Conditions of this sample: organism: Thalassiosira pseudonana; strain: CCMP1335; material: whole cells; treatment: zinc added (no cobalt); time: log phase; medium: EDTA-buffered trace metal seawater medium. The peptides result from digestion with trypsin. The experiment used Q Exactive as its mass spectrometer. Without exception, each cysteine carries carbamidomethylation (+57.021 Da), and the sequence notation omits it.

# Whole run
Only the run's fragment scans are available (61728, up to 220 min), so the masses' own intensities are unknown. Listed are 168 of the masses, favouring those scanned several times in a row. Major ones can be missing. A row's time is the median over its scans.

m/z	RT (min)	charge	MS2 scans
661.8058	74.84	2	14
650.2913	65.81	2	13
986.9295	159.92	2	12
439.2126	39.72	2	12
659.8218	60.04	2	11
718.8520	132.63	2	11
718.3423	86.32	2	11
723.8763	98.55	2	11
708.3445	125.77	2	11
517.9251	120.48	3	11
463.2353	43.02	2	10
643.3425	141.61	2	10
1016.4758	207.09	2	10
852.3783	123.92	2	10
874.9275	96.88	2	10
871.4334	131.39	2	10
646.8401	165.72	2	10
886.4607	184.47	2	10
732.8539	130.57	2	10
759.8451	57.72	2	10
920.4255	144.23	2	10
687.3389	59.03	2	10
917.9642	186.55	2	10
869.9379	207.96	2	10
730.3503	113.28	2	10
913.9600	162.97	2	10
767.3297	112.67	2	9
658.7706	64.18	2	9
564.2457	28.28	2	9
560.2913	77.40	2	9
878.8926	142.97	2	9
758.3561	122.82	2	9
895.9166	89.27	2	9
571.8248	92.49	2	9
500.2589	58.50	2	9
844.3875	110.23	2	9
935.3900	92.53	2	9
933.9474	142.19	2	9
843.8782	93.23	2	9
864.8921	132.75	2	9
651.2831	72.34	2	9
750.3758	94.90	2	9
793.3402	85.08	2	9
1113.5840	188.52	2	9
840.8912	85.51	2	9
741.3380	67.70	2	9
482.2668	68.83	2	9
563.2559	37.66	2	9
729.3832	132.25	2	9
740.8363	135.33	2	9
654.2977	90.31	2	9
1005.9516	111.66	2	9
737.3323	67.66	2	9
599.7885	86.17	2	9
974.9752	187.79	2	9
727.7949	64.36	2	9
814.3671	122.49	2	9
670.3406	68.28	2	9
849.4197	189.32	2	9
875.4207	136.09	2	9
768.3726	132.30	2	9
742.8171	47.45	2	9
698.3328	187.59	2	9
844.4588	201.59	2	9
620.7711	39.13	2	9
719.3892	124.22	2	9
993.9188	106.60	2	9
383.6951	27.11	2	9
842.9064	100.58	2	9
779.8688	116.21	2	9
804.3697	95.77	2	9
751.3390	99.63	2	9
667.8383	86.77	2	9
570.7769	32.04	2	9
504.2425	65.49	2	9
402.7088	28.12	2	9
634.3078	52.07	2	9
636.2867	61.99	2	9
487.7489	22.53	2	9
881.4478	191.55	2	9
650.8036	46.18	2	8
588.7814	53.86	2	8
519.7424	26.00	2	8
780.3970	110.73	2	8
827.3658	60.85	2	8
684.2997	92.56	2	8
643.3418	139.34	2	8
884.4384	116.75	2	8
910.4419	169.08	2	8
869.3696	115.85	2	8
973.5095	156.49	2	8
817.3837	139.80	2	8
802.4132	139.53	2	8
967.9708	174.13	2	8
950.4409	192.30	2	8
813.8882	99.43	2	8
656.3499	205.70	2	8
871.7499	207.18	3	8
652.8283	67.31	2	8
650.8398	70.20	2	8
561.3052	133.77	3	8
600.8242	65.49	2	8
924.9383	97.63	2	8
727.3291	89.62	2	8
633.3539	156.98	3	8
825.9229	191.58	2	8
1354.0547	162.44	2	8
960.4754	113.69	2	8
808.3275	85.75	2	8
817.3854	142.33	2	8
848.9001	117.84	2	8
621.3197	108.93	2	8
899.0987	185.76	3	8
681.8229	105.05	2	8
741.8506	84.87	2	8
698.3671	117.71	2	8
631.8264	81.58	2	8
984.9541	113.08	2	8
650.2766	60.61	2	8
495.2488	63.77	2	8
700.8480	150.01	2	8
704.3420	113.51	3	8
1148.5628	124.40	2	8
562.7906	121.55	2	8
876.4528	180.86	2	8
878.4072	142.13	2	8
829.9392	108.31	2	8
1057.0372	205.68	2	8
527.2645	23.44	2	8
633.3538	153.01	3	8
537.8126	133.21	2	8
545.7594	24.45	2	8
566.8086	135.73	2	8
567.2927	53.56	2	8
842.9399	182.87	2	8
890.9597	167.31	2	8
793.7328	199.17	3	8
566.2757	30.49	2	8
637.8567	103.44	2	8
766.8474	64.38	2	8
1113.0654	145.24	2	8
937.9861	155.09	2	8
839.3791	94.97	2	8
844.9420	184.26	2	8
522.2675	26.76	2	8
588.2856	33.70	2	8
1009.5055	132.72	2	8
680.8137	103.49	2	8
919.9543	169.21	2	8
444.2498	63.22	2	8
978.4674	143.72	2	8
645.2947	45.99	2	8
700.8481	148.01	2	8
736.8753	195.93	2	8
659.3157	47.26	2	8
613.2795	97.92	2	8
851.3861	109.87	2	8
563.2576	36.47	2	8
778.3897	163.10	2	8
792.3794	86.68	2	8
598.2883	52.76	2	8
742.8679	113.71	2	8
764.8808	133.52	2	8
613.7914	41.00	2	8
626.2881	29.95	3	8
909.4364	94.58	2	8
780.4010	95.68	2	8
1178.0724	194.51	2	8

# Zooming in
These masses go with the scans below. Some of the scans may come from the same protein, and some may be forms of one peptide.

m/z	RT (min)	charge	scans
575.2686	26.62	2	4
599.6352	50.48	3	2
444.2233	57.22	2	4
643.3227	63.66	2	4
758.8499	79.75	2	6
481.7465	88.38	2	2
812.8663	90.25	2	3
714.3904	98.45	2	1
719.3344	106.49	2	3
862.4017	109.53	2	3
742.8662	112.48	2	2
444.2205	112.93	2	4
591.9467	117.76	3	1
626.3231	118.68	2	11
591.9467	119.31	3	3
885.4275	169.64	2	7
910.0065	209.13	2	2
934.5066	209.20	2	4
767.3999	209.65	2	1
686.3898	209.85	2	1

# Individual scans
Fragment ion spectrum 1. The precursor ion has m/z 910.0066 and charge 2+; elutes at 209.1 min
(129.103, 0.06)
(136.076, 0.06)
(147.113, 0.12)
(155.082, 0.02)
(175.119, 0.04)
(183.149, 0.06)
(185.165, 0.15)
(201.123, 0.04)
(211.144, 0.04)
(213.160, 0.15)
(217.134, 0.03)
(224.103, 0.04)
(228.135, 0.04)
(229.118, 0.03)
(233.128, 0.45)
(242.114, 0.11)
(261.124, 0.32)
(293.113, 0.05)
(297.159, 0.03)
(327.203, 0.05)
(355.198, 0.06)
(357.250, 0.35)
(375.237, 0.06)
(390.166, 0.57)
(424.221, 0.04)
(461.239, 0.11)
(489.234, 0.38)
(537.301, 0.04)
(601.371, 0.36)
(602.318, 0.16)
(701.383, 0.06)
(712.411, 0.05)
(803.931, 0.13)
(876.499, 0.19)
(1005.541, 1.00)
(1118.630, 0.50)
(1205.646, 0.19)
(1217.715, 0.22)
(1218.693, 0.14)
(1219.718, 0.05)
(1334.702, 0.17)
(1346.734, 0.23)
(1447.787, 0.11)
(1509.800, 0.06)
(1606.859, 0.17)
Putative IDs:
1. VLPYEVIEFQPFPIK: 99%
Peak annotations:
147.113	y_1
357.250	y_3
601.371	y_5
876.499	y_7
1005.541	y_8
1118.630	y_9
1346.734	y_11
1509.800	y_12
1606.859	y_13
803.931	y_13^2+
213.160	b_2
602.318	b_5
701.383	b_6
129.103	y_1-H2O
712.411	y_6-NH3
185.165	a_2
183.149	int LP-CO
201.123	int EV-CO
211.144	int LP
229.118	int EV
233.128	int PY-CO
261.124	int PY
293.113	int YE
390.166	int PYE
489.234	int PYEV
136.076	Y immonium

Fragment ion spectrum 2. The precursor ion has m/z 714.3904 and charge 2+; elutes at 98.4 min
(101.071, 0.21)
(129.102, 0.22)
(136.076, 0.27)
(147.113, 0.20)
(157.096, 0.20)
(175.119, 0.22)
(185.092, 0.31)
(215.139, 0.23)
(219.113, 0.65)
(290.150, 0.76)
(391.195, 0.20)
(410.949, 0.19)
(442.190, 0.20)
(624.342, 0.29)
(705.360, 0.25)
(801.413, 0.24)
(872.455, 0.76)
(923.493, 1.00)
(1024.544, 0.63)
Putative IDs:
1. AFAITPTTPPSPAR picked at isotope +1: 90%
Peak annotations:
175.119	y_1
624.342	y_6
923.493	y_9
1024.544	y_10
219.113	b_2
290.150	b_3
157.096	int PS-CO
185.092	int PS
215.139	int IT

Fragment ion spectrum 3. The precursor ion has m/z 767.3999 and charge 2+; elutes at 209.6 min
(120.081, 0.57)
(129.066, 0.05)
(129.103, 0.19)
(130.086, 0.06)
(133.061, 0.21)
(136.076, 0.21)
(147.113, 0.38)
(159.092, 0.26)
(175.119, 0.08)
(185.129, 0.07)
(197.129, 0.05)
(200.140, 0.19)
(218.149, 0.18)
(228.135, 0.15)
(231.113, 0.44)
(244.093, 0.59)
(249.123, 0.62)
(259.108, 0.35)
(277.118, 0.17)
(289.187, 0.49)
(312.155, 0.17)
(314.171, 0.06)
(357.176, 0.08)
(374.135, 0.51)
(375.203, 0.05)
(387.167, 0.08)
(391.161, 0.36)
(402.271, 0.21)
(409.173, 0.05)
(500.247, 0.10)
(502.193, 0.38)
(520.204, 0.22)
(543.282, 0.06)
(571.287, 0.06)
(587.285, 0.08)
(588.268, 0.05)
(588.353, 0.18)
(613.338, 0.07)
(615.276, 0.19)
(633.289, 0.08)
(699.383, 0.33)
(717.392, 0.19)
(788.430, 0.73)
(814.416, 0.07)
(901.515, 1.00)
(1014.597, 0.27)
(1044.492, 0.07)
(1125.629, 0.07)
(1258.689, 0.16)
Putative IDs:
1. EFDQIIAEWIAAK: 99%
Peak annotations:
147.113	y_1
218.149	y_2
289.187	y_3
402.271	y_4
588.353	y_5
717.392	y_6
788.430	y_7
901.515	y_8
1014.597	y_9
277.118	b_2
520.204	b_4
633.289	b_5
129.103	y_1-H2O
130.086	y_1-NH3
200.140	y_2-H2O
699.383	y_6-H2O
1125.629	y_10-NH3
259.108	b_2-H2O
374.135	b_3-H2O
502.193	b_4-H2O
615.276	b_5-H2O
249.123	a_2
185.129	int IA
244.093	int DQ
314.171	int IAE
357.176	int DQI
387.167	int AEW
391.161	int FDQ
500.247	int IAEW
120.081	F immonium
159.092	W immonium

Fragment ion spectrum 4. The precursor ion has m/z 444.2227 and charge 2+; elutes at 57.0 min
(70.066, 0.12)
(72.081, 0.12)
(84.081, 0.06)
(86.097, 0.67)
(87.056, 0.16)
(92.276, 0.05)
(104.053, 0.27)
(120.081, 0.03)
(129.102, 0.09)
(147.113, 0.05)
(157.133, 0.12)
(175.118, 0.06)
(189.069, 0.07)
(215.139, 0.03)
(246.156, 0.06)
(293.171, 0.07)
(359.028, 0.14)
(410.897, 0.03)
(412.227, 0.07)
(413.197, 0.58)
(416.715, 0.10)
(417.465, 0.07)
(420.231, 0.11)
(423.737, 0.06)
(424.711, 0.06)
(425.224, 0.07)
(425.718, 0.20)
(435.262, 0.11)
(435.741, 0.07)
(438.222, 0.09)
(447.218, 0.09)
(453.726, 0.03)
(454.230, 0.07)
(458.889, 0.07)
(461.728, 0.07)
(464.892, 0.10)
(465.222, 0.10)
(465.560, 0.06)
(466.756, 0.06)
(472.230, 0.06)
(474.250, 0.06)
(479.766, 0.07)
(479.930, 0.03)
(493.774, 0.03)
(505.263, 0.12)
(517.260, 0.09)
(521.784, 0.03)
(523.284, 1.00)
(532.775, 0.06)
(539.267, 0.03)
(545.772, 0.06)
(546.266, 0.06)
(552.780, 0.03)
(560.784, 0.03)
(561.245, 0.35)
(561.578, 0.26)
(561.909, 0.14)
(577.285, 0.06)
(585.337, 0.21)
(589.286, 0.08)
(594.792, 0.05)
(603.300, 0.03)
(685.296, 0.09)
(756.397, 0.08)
Putative IDs:
1. MGNPIEAR: 99%
Peak annotations:
175.118	y_1
246.156	y_2
585.337	y_5
293.171	y_5^2+
756.397	y_7
189.069	b_2
454.230	int NPIE
70.066	P immonium
86.097	L/I immonium
87.056	N immonium
104.053	M immonium

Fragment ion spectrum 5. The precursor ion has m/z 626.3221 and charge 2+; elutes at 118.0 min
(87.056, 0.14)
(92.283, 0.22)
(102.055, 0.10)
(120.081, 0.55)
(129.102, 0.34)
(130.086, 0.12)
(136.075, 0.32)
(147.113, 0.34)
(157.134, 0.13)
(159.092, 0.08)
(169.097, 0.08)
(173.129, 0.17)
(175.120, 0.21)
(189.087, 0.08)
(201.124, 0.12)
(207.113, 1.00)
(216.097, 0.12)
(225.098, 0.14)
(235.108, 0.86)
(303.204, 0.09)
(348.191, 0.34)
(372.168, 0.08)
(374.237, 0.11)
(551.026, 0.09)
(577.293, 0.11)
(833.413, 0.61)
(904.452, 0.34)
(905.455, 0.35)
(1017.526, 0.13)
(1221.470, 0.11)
Putative IDs:
1. SFLAGCEIAGVK: 99%
Peak annotations:
147.113	y_1
303.204	y_3
374.237	y_4
833.413	y_8
904.452	y_9
1017.526	y_10
235.108	b_2
348.191	b_3
129.102	y_1-H2O
130.086	y_1-NH3
207.113	a_2
102.055	E immonium
120.081	F immonium
905.455	y_9 13C

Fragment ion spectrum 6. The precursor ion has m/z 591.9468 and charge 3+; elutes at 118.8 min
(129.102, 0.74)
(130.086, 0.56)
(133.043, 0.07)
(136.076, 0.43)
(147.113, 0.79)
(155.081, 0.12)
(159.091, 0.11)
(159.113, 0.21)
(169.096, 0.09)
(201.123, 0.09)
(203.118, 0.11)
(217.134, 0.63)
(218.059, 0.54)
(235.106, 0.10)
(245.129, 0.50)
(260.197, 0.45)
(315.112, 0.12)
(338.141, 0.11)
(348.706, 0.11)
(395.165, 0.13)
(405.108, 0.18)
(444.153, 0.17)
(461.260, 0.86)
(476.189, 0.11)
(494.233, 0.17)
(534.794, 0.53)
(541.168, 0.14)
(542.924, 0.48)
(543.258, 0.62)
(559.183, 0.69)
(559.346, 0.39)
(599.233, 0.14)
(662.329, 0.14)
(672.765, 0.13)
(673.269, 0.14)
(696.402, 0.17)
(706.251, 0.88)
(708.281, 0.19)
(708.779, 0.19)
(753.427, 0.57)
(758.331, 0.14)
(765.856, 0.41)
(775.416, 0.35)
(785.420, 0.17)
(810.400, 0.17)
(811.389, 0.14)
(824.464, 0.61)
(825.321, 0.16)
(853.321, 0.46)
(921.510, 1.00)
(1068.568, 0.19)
Putative IDs:
1. FPGCEDFPAGHEAVLK: 95%
Peak annotations:
147.113	y_1
260.197	y_2
559.346	y_5
696.402	y_6
348.706	y_6^2+
753.427	y_7
824.464	y_8
921.510	y_9
461.260	y_9^2+
1068.568	y_10
534.794	y_10^2+
542.924	y_15^3+
245.129	b_2
706.251	b_6
853.321	b_7
672.765	b_12^2+
708.281	b_13^2+
129.102	y_1-H2O
130.086	y_1-NH3
599.233	b_11-H2O^2+
217.134	a_2
825.321	a_7
155.081	int PG
169.096	int PA
218.059	int GC
315.112	int PGC
395.165	int AGHE
405.108	int CED
444.153	int PGCE
559.183	int PGCED
133.043	C(cam) immonium
543.258	y_15^3+ 13C
673.269	b_12^2+ 13C
708.779	b_13^2+ 13C

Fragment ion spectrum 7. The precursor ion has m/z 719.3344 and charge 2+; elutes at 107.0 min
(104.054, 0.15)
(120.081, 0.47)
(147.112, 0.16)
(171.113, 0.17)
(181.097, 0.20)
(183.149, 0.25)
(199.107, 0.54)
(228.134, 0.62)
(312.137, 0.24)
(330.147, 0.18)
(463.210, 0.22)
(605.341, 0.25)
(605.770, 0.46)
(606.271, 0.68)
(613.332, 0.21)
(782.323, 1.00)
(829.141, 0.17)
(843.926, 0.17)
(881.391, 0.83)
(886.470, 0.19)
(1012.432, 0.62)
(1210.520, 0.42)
Putative IDs:
1. LNPTMVGFDQCR: 90%
Peak annotations:
463.210	y_3
782.323	y_6
881.391	y_7
1012.432	y_8
605.770	y_10^2+
228.134	b_2
171.113	int PT-CO
181.097	int PT-H2O
199.107	int PT
312.137	int PTM-H2O
330.147	int PTM
104.054	M immonium
120.081	F immonium
606.271	y_10^2+ 13C

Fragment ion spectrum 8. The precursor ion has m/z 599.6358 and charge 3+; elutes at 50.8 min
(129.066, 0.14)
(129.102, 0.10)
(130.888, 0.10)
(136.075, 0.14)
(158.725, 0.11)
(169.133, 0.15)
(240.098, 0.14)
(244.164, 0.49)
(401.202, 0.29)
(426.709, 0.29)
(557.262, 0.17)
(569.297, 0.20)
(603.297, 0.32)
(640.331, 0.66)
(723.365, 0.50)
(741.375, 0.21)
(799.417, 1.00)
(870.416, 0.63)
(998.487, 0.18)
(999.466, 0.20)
Putative IDs:
1. KE[Methyl]EPAATEQPVTEEPK: 35%
2. KEE[Methyl]PAATEQPVTEEPK: 35%
3. K[Methyl]EEPAATEQPVTEEPK: 20%
Peak annotations (first sequence):
244.164	y_2
603.297	y_5
799.417	y_7
401.202	b_3
569.297	b_5
640.331	b_6
741.375	b_7
870.416	b_8
129.102	y_1-H2O
723.365	b_7-H2O
426.709	b_8-H2O^2+

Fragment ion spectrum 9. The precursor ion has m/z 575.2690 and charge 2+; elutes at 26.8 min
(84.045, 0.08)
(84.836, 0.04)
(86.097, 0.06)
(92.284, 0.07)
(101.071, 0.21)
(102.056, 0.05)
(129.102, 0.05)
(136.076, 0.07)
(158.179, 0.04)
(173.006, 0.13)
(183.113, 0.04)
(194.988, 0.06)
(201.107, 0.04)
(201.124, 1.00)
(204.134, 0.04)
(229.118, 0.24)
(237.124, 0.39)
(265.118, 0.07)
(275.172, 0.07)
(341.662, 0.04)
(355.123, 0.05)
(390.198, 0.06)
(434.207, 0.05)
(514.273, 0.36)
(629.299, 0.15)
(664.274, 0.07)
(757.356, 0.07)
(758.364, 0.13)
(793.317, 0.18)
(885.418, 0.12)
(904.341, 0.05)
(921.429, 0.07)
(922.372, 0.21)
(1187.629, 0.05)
Putative IDs:
1. TYQQDPANGR: 90%
Peak annotations:
514.273	y_5
629.299	y_6
757.356	y_7
885.418	y_8
265.118	b_2
434.207	y_8-H2O^2+
237.124	a_2
84.045	Q-NH3 immonium
101.071	Q immonium
136.076	Y immonium

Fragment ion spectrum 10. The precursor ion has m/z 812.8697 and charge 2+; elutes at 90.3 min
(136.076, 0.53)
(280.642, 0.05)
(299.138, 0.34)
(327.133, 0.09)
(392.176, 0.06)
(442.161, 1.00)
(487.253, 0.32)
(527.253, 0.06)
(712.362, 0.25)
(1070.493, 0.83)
Putative IDs:
1. YYDLPTCPQPNEK: 90%
Peak annotations:
487.253	y_4
712.362	y_6
1070.493	y_9
327.133	b_2
442.161	b_3
299.138	a_2
136.076	Y immonium

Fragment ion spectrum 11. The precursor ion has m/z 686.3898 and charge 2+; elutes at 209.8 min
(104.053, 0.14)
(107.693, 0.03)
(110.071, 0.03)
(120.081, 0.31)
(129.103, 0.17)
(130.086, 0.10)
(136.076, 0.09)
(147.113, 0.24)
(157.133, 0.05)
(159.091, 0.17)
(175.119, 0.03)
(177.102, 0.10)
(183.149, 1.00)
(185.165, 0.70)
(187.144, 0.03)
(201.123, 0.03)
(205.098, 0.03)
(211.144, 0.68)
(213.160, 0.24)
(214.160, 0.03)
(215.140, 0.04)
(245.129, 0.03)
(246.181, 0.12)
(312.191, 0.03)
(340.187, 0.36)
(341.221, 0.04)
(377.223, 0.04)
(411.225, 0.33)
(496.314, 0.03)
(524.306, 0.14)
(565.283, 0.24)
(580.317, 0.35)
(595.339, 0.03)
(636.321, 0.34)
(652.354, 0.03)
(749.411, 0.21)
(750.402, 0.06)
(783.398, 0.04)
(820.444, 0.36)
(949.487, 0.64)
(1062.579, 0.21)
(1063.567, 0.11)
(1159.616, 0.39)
Putative IDs:
1. VIPLEAIAGMMVK: 99%
Peak annotations:
147.113	y_1
246.181	y_2
377.223	y_3
565.283	y_5
636.321	y_6
749.411	y_7
820.444	y_8
949.487	y_9
1062.579	y_10
1159.616	y_11
580.317	y_11^2+
213.160	b_2
129.103	y_1-H2O
130.086	y_1-NH3
185.165	a_2
183.149	int IP-CO
211.144	int IP
340.187	int PLE
411.225	int PLEA
524.306	int PLEAI
104.053	M immonium

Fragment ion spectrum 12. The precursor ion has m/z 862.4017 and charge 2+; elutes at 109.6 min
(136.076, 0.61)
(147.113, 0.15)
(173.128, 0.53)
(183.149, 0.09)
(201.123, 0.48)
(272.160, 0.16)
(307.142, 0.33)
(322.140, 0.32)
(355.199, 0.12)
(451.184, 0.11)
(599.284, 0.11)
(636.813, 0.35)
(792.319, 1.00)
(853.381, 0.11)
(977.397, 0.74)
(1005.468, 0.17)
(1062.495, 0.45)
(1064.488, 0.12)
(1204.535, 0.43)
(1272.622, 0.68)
Putative IDs:
1. SIATFNINAPSDADCK: 90%
Peak annotations:
147.113	y_1
307.142	y_2
792.319	y_7
977.397	y_9
1204.535	y_11
201.123	b_2
272.160	b_3
355.199	b_4-H2O
173.128	a_2
Probable co-eluting peptide: TGYEPLGPNSDSAWTK, charge 2, m/z 861.90; its peaks: b_3 322.140, b_4 451.184, y_9 1005.468, y_12 1272.622

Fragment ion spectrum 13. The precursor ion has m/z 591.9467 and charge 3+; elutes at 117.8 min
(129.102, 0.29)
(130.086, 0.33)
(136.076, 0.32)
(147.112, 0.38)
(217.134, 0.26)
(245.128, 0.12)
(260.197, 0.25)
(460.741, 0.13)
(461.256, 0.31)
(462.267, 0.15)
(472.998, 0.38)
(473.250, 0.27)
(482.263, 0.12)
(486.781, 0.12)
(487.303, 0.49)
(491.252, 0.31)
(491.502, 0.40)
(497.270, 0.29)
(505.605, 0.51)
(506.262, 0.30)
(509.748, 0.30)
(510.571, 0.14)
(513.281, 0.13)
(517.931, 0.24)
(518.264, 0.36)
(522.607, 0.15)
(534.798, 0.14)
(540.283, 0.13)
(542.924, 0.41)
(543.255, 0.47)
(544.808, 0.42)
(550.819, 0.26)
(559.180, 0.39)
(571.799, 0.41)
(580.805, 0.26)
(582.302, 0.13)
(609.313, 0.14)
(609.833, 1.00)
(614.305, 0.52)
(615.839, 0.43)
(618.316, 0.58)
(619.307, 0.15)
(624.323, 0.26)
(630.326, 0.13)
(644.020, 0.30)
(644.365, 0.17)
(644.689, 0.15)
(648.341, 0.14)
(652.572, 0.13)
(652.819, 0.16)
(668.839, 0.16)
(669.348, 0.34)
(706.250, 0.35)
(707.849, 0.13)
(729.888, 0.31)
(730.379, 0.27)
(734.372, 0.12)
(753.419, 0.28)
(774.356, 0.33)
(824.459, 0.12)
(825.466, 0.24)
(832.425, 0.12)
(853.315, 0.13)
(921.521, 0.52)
Same precursor as scan 6. The peaks in common include that scan's y_1, y_2, y_7, y_8, y_9, y_9^2+, y_10^2+ and y_15^3+.
Putative IDs:
1. FPGCEDFPAGHEAVLK: 90%
Peak annotations:
147.112	y_1
260.197	y_2
753.419	y_7
824.459	y_8
921.521	y_9
461.256	y_9^2+
534.798	y_10^2+
510.571	y_14^3+
542.924	y_15^3+
245.128	b_2
706.250	b_6
853.315	b_7
129.102	y_1-H2O
130.086	y_1-NH3
217.134	a_2
543.255	y_15^3+ 13C

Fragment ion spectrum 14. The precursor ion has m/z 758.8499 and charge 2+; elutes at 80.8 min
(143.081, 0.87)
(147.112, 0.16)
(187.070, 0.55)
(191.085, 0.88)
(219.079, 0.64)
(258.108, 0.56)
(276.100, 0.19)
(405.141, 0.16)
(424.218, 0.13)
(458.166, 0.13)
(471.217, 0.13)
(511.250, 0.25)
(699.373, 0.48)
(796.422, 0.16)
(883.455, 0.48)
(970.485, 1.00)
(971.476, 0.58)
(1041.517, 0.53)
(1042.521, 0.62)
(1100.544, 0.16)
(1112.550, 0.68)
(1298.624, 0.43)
Putative IDs:
1. SMGEAASSTALSNYK: 99%
Peak annotations:
147.112	y_1
424.218	y_3
511.250	y_4
796.422	y_7
883.455	y_8
970.485	y_9
1041.517	y_10
1112.550	y_11
1298.624	y_13
219.079	b_2
276.100	b_3
405.141	b_4
458.166	b_5-H2O
191.085	a_2
143.081	int AA
187.070	int GE
258.108	int GEA
1042.521	y_10 13C

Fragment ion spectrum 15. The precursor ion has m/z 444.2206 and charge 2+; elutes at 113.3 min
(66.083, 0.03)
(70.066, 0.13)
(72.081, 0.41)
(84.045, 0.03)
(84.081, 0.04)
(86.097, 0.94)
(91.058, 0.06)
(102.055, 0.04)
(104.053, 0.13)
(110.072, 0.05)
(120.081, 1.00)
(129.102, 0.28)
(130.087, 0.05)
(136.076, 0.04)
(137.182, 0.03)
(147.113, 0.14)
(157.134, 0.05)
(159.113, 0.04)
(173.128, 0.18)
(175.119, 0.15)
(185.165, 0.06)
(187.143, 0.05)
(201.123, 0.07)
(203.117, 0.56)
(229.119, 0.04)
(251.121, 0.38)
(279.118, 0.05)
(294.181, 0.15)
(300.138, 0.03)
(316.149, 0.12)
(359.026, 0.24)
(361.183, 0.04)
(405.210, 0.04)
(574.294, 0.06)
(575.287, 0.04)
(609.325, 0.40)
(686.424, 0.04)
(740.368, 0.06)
Putative IDs: unidentified

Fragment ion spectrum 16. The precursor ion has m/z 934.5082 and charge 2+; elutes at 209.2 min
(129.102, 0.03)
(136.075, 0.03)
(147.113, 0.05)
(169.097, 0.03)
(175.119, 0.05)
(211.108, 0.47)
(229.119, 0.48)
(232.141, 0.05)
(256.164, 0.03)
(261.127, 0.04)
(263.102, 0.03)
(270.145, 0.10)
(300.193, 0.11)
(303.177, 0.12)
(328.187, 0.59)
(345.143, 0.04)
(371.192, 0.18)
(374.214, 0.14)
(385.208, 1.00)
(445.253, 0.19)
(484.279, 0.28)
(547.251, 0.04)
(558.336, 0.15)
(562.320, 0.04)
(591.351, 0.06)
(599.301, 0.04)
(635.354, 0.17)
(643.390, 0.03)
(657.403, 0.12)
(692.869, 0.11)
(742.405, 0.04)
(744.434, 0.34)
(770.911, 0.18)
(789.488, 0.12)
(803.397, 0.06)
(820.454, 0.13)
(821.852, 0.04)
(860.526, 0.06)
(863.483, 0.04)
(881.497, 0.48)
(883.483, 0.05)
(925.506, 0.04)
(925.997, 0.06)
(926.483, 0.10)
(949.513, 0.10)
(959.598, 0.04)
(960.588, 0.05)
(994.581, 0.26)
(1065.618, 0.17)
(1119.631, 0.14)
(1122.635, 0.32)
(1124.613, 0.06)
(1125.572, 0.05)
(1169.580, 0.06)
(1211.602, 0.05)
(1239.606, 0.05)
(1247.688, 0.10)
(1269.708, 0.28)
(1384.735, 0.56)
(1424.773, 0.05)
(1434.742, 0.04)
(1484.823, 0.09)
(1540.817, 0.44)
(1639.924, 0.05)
Putative IDs:
1. [Acetyl]-SVVGVDFGALHSVIAAAGR: 99%
Peak annotations:
175.119	y_1
232.141	y_2
303.177	y_3
374.214	y_4
445.253	y_5
558.336	y_6
657.403	y_7
744.434	y_8
881.497	y_9
994.581	y_10
1065.618	y_11
1122.635	y_12
1269.708	y_13
635.354	y_13^2+
1384.735	y_14
692.869	y_14^2+
742.405	y_15^2+
1540.817	y_16
770.911	y_16^2+
820.454	y_17^2+
229.119	b_2
328.187	b_3
385.208	b_4
484.279	b_5
599.301	b_6
803.397	b_8
1211.602	b_12
863.483	y_9-H2O
211.108	b_2-H2O
300.193	a_3
925.506	precursor-H2O^2+
925.997	precursor-NH3^2+
256.164	int VVG
263.102	int DF
371.192	int VGVD

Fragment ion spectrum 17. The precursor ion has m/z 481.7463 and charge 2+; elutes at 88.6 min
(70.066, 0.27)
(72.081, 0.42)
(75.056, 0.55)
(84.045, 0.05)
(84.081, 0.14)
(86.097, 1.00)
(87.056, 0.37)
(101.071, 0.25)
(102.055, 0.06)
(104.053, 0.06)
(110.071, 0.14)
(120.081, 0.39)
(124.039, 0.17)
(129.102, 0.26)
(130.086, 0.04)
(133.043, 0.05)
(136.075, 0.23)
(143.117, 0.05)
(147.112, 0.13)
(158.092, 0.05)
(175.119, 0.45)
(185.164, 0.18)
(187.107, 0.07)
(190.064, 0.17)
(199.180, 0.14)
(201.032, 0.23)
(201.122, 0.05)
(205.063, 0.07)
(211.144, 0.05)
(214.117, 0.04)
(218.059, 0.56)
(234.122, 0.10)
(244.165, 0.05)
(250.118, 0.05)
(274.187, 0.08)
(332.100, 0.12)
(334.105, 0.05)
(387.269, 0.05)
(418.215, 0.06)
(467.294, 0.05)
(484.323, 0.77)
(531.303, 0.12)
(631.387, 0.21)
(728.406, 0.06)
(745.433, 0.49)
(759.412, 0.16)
Putative IDs:
1. GCNFPIVR: 99%
Peak annotations:
175.119	y_1
274.187	y_2
387.269	y_3
484.323	y_4
631.387	y_5
745.433	y_6
218.059	b_2
332.100	b_3
158.092	y_1-NH3
467.294	y_4-NH3
728.406	y_6-NH3
190.064	a_2
211.144	int PI
70.066	P immonium
72.081	V immonium
86.097	L/I immonium
87.056	N immonium
120.081	F immonium
133.043	C(cam) immonium

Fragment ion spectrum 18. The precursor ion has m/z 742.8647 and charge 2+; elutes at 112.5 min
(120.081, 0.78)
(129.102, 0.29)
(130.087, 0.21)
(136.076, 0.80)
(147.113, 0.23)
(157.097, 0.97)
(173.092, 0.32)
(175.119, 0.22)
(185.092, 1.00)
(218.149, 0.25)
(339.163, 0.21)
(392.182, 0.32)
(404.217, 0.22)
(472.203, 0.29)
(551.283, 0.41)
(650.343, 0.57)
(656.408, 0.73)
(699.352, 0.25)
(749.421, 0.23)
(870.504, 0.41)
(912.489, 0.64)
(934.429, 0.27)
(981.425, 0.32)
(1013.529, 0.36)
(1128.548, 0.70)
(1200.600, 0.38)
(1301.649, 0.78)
Putative IDs:
1. SPTADTYVVFGEAK: 99%
Peak annotations:
147.113	y_1
218.149	y_2
404.217	y_4
551.283	y_5
650.343	y_6
749.421	y_7
912.489	y_8
1013.529	y_9
1128.548	y_10
699.352	y_13^2+
185.092	b_2
472.203	b_5
129.102	y_1-H2O
130.087	y_1-NH3
339.163	b_4-H2O
157.097	a_2
173.092	int TA
120.081	F immonium
136.076	Y immonium

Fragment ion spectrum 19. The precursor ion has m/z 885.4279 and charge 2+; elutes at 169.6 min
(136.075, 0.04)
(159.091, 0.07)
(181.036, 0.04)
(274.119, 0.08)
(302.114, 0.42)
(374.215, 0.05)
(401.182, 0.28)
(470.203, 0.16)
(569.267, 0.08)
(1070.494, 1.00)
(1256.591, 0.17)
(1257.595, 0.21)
Putative IDs:
1. DWVISVPGYYTDAQR: 90%
Peak annotations:
374.215	y_3
1070.494	y_9
1256.591	y_11
302.114	b_2
401.182	b_3
274.119	a_2
136.075	Y immonium
159.091	W immonium
1257.595	y_11 13C

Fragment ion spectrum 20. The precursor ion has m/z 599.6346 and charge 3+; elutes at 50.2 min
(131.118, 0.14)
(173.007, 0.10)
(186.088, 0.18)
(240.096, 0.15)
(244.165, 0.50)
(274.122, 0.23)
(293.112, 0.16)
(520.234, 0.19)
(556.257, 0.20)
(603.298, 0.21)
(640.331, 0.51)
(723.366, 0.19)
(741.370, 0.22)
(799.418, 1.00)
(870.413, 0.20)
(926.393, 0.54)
Putative IDs:
1. K[Methyl]EEPAATEQPVTEEPK: 20%
2. KE[Methyl]EPAATEQPVTEEPK: 10%
3. KEE[Methyl]PAATEQPVTEEPK: 10%
Peak annotations (first sequence):
244.165	y_2
603.298	y_5
799.418	y_7
640.331	b_6
741.370	b_7
870.413	b_8
723.366	b_7-H2O
556.257	int PVTEE

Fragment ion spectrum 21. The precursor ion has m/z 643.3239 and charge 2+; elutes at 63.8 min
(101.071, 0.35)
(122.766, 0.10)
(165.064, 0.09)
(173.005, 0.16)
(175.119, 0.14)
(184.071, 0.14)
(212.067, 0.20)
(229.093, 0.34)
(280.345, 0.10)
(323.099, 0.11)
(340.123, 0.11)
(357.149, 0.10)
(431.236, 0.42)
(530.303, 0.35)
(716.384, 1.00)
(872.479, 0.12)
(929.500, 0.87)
Putative IDs:
1. NNQGGVWVQQR: 99%
Peak annotations:
175.119	y_1
431.236	y_3
530.303	y_4
716.384	y_5
872.479	y_7
929.500	y_8
229.093	b_2
357.149	b_3
212.067	b_2-NH3
340.123	b_3-NH3
101.071	Q immonium

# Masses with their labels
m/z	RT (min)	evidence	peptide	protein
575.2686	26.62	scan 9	TYQQDPANGR	Delta-aminolevulinic acid dehydratase (B8C2D0)
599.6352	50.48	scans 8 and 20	KE[Methyl]EPAATEQPVTEEPK (site uncertain)	Heat shock protein belonging to the HSP70 family (B8BQL0)
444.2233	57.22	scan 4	MGNPIEAR	Heat shock protein belonging to the HSP70 family (B8BQL0)
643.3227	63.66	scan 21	NNQGGVWVQQR	Delta-aminolevulinic acid dehydratase (B8C2D0)
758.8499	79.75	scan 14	SMGEAASSTALSNYK	Heat shock protein belonging to the HSP70 family (B8BQL0)
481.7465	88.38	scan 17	GCNFPIVR	Heat shock protein belonging to the HSP70 family (B8BQL0)
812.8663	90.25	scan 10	YYDLPTCPQPNEK	Transmembrane 9 superfamily member (B8C0G7)
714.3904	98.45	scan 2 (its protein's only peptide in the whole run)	AFAITPTTPPSPAR picked at isotope +1	ATP-grasp domain-containing protein (B8BWX4) (rests on one peptide)
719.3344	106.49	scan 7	LNPTMVGFDQCR	Heat shock protein belonging to the HSP70 family (B8BQL0)
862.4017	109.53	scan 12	SIATFNINAPSDADCK	Heat shock protein belonging to the HSP70 family (B8BQL0)
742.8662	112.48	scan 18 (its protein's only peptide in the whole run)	SPTADTYVVFGEAK	NAC-A/B domain-containing protein (B8BV79) (rests on one peptide)
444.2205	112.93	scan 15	no label	-
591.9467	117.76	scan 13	FPGCEDFPAGHEAVLK	Lhcf10
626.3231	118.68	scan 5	SFLAGCEIAGVK	Heat shock protein belonging to the HSP70 family (B8BQL0)
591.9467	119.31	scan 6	FPGCEDFPAGHEAVLK	Lhcf10
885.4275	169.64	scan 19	DWVISVPGYYTDAQR	Heat shock protein belonging to the HSP70 family (B8BQL0)
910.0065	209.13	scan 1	VLPYEVIEFQPFPIK	Heat shock protein belonging to the HSP70 family (B8BQL0)
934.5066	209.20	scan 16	[Acetyl]-SVVGVDFGALHSVIAAAGR	Heat shock protein belonging to the HSP70 family (B8BQL0)
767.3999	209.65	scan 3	EFDQIIAEWIAAK	Heat shock protein belonging to the HSP70 family (B8BQL0)
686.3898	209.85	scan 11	VIPLEAIAGMMVK	Heat shock protein belonging to the HSP70 family (B8BQL0)

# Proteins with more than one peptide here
- Scans 1, 3, 4, 5, 7, 8, 11, 12, 14, 16, 17 and 19: 12 peptides of Heat shock protein belonging to the HSP70 family (HSP70_1, B8BQL0, Thalassiosira pseudonana). These scans cover residues 2-20, 34-60, 115-127, 152-166, 168-179, 250-262, 416-430, 462-469, 501-516, 675-682 and 789-804 of its 821 residues. Scan 20 may belong here too.
- Scans 9 and 21: 2 peptides of Delta-aminolevulinic acid dehydratase (THAPSDRAFT_270280, B8C2D0, Thalassiosira pseudonana). These scans cover residues 66-76 and 291-300 of its 400 residues.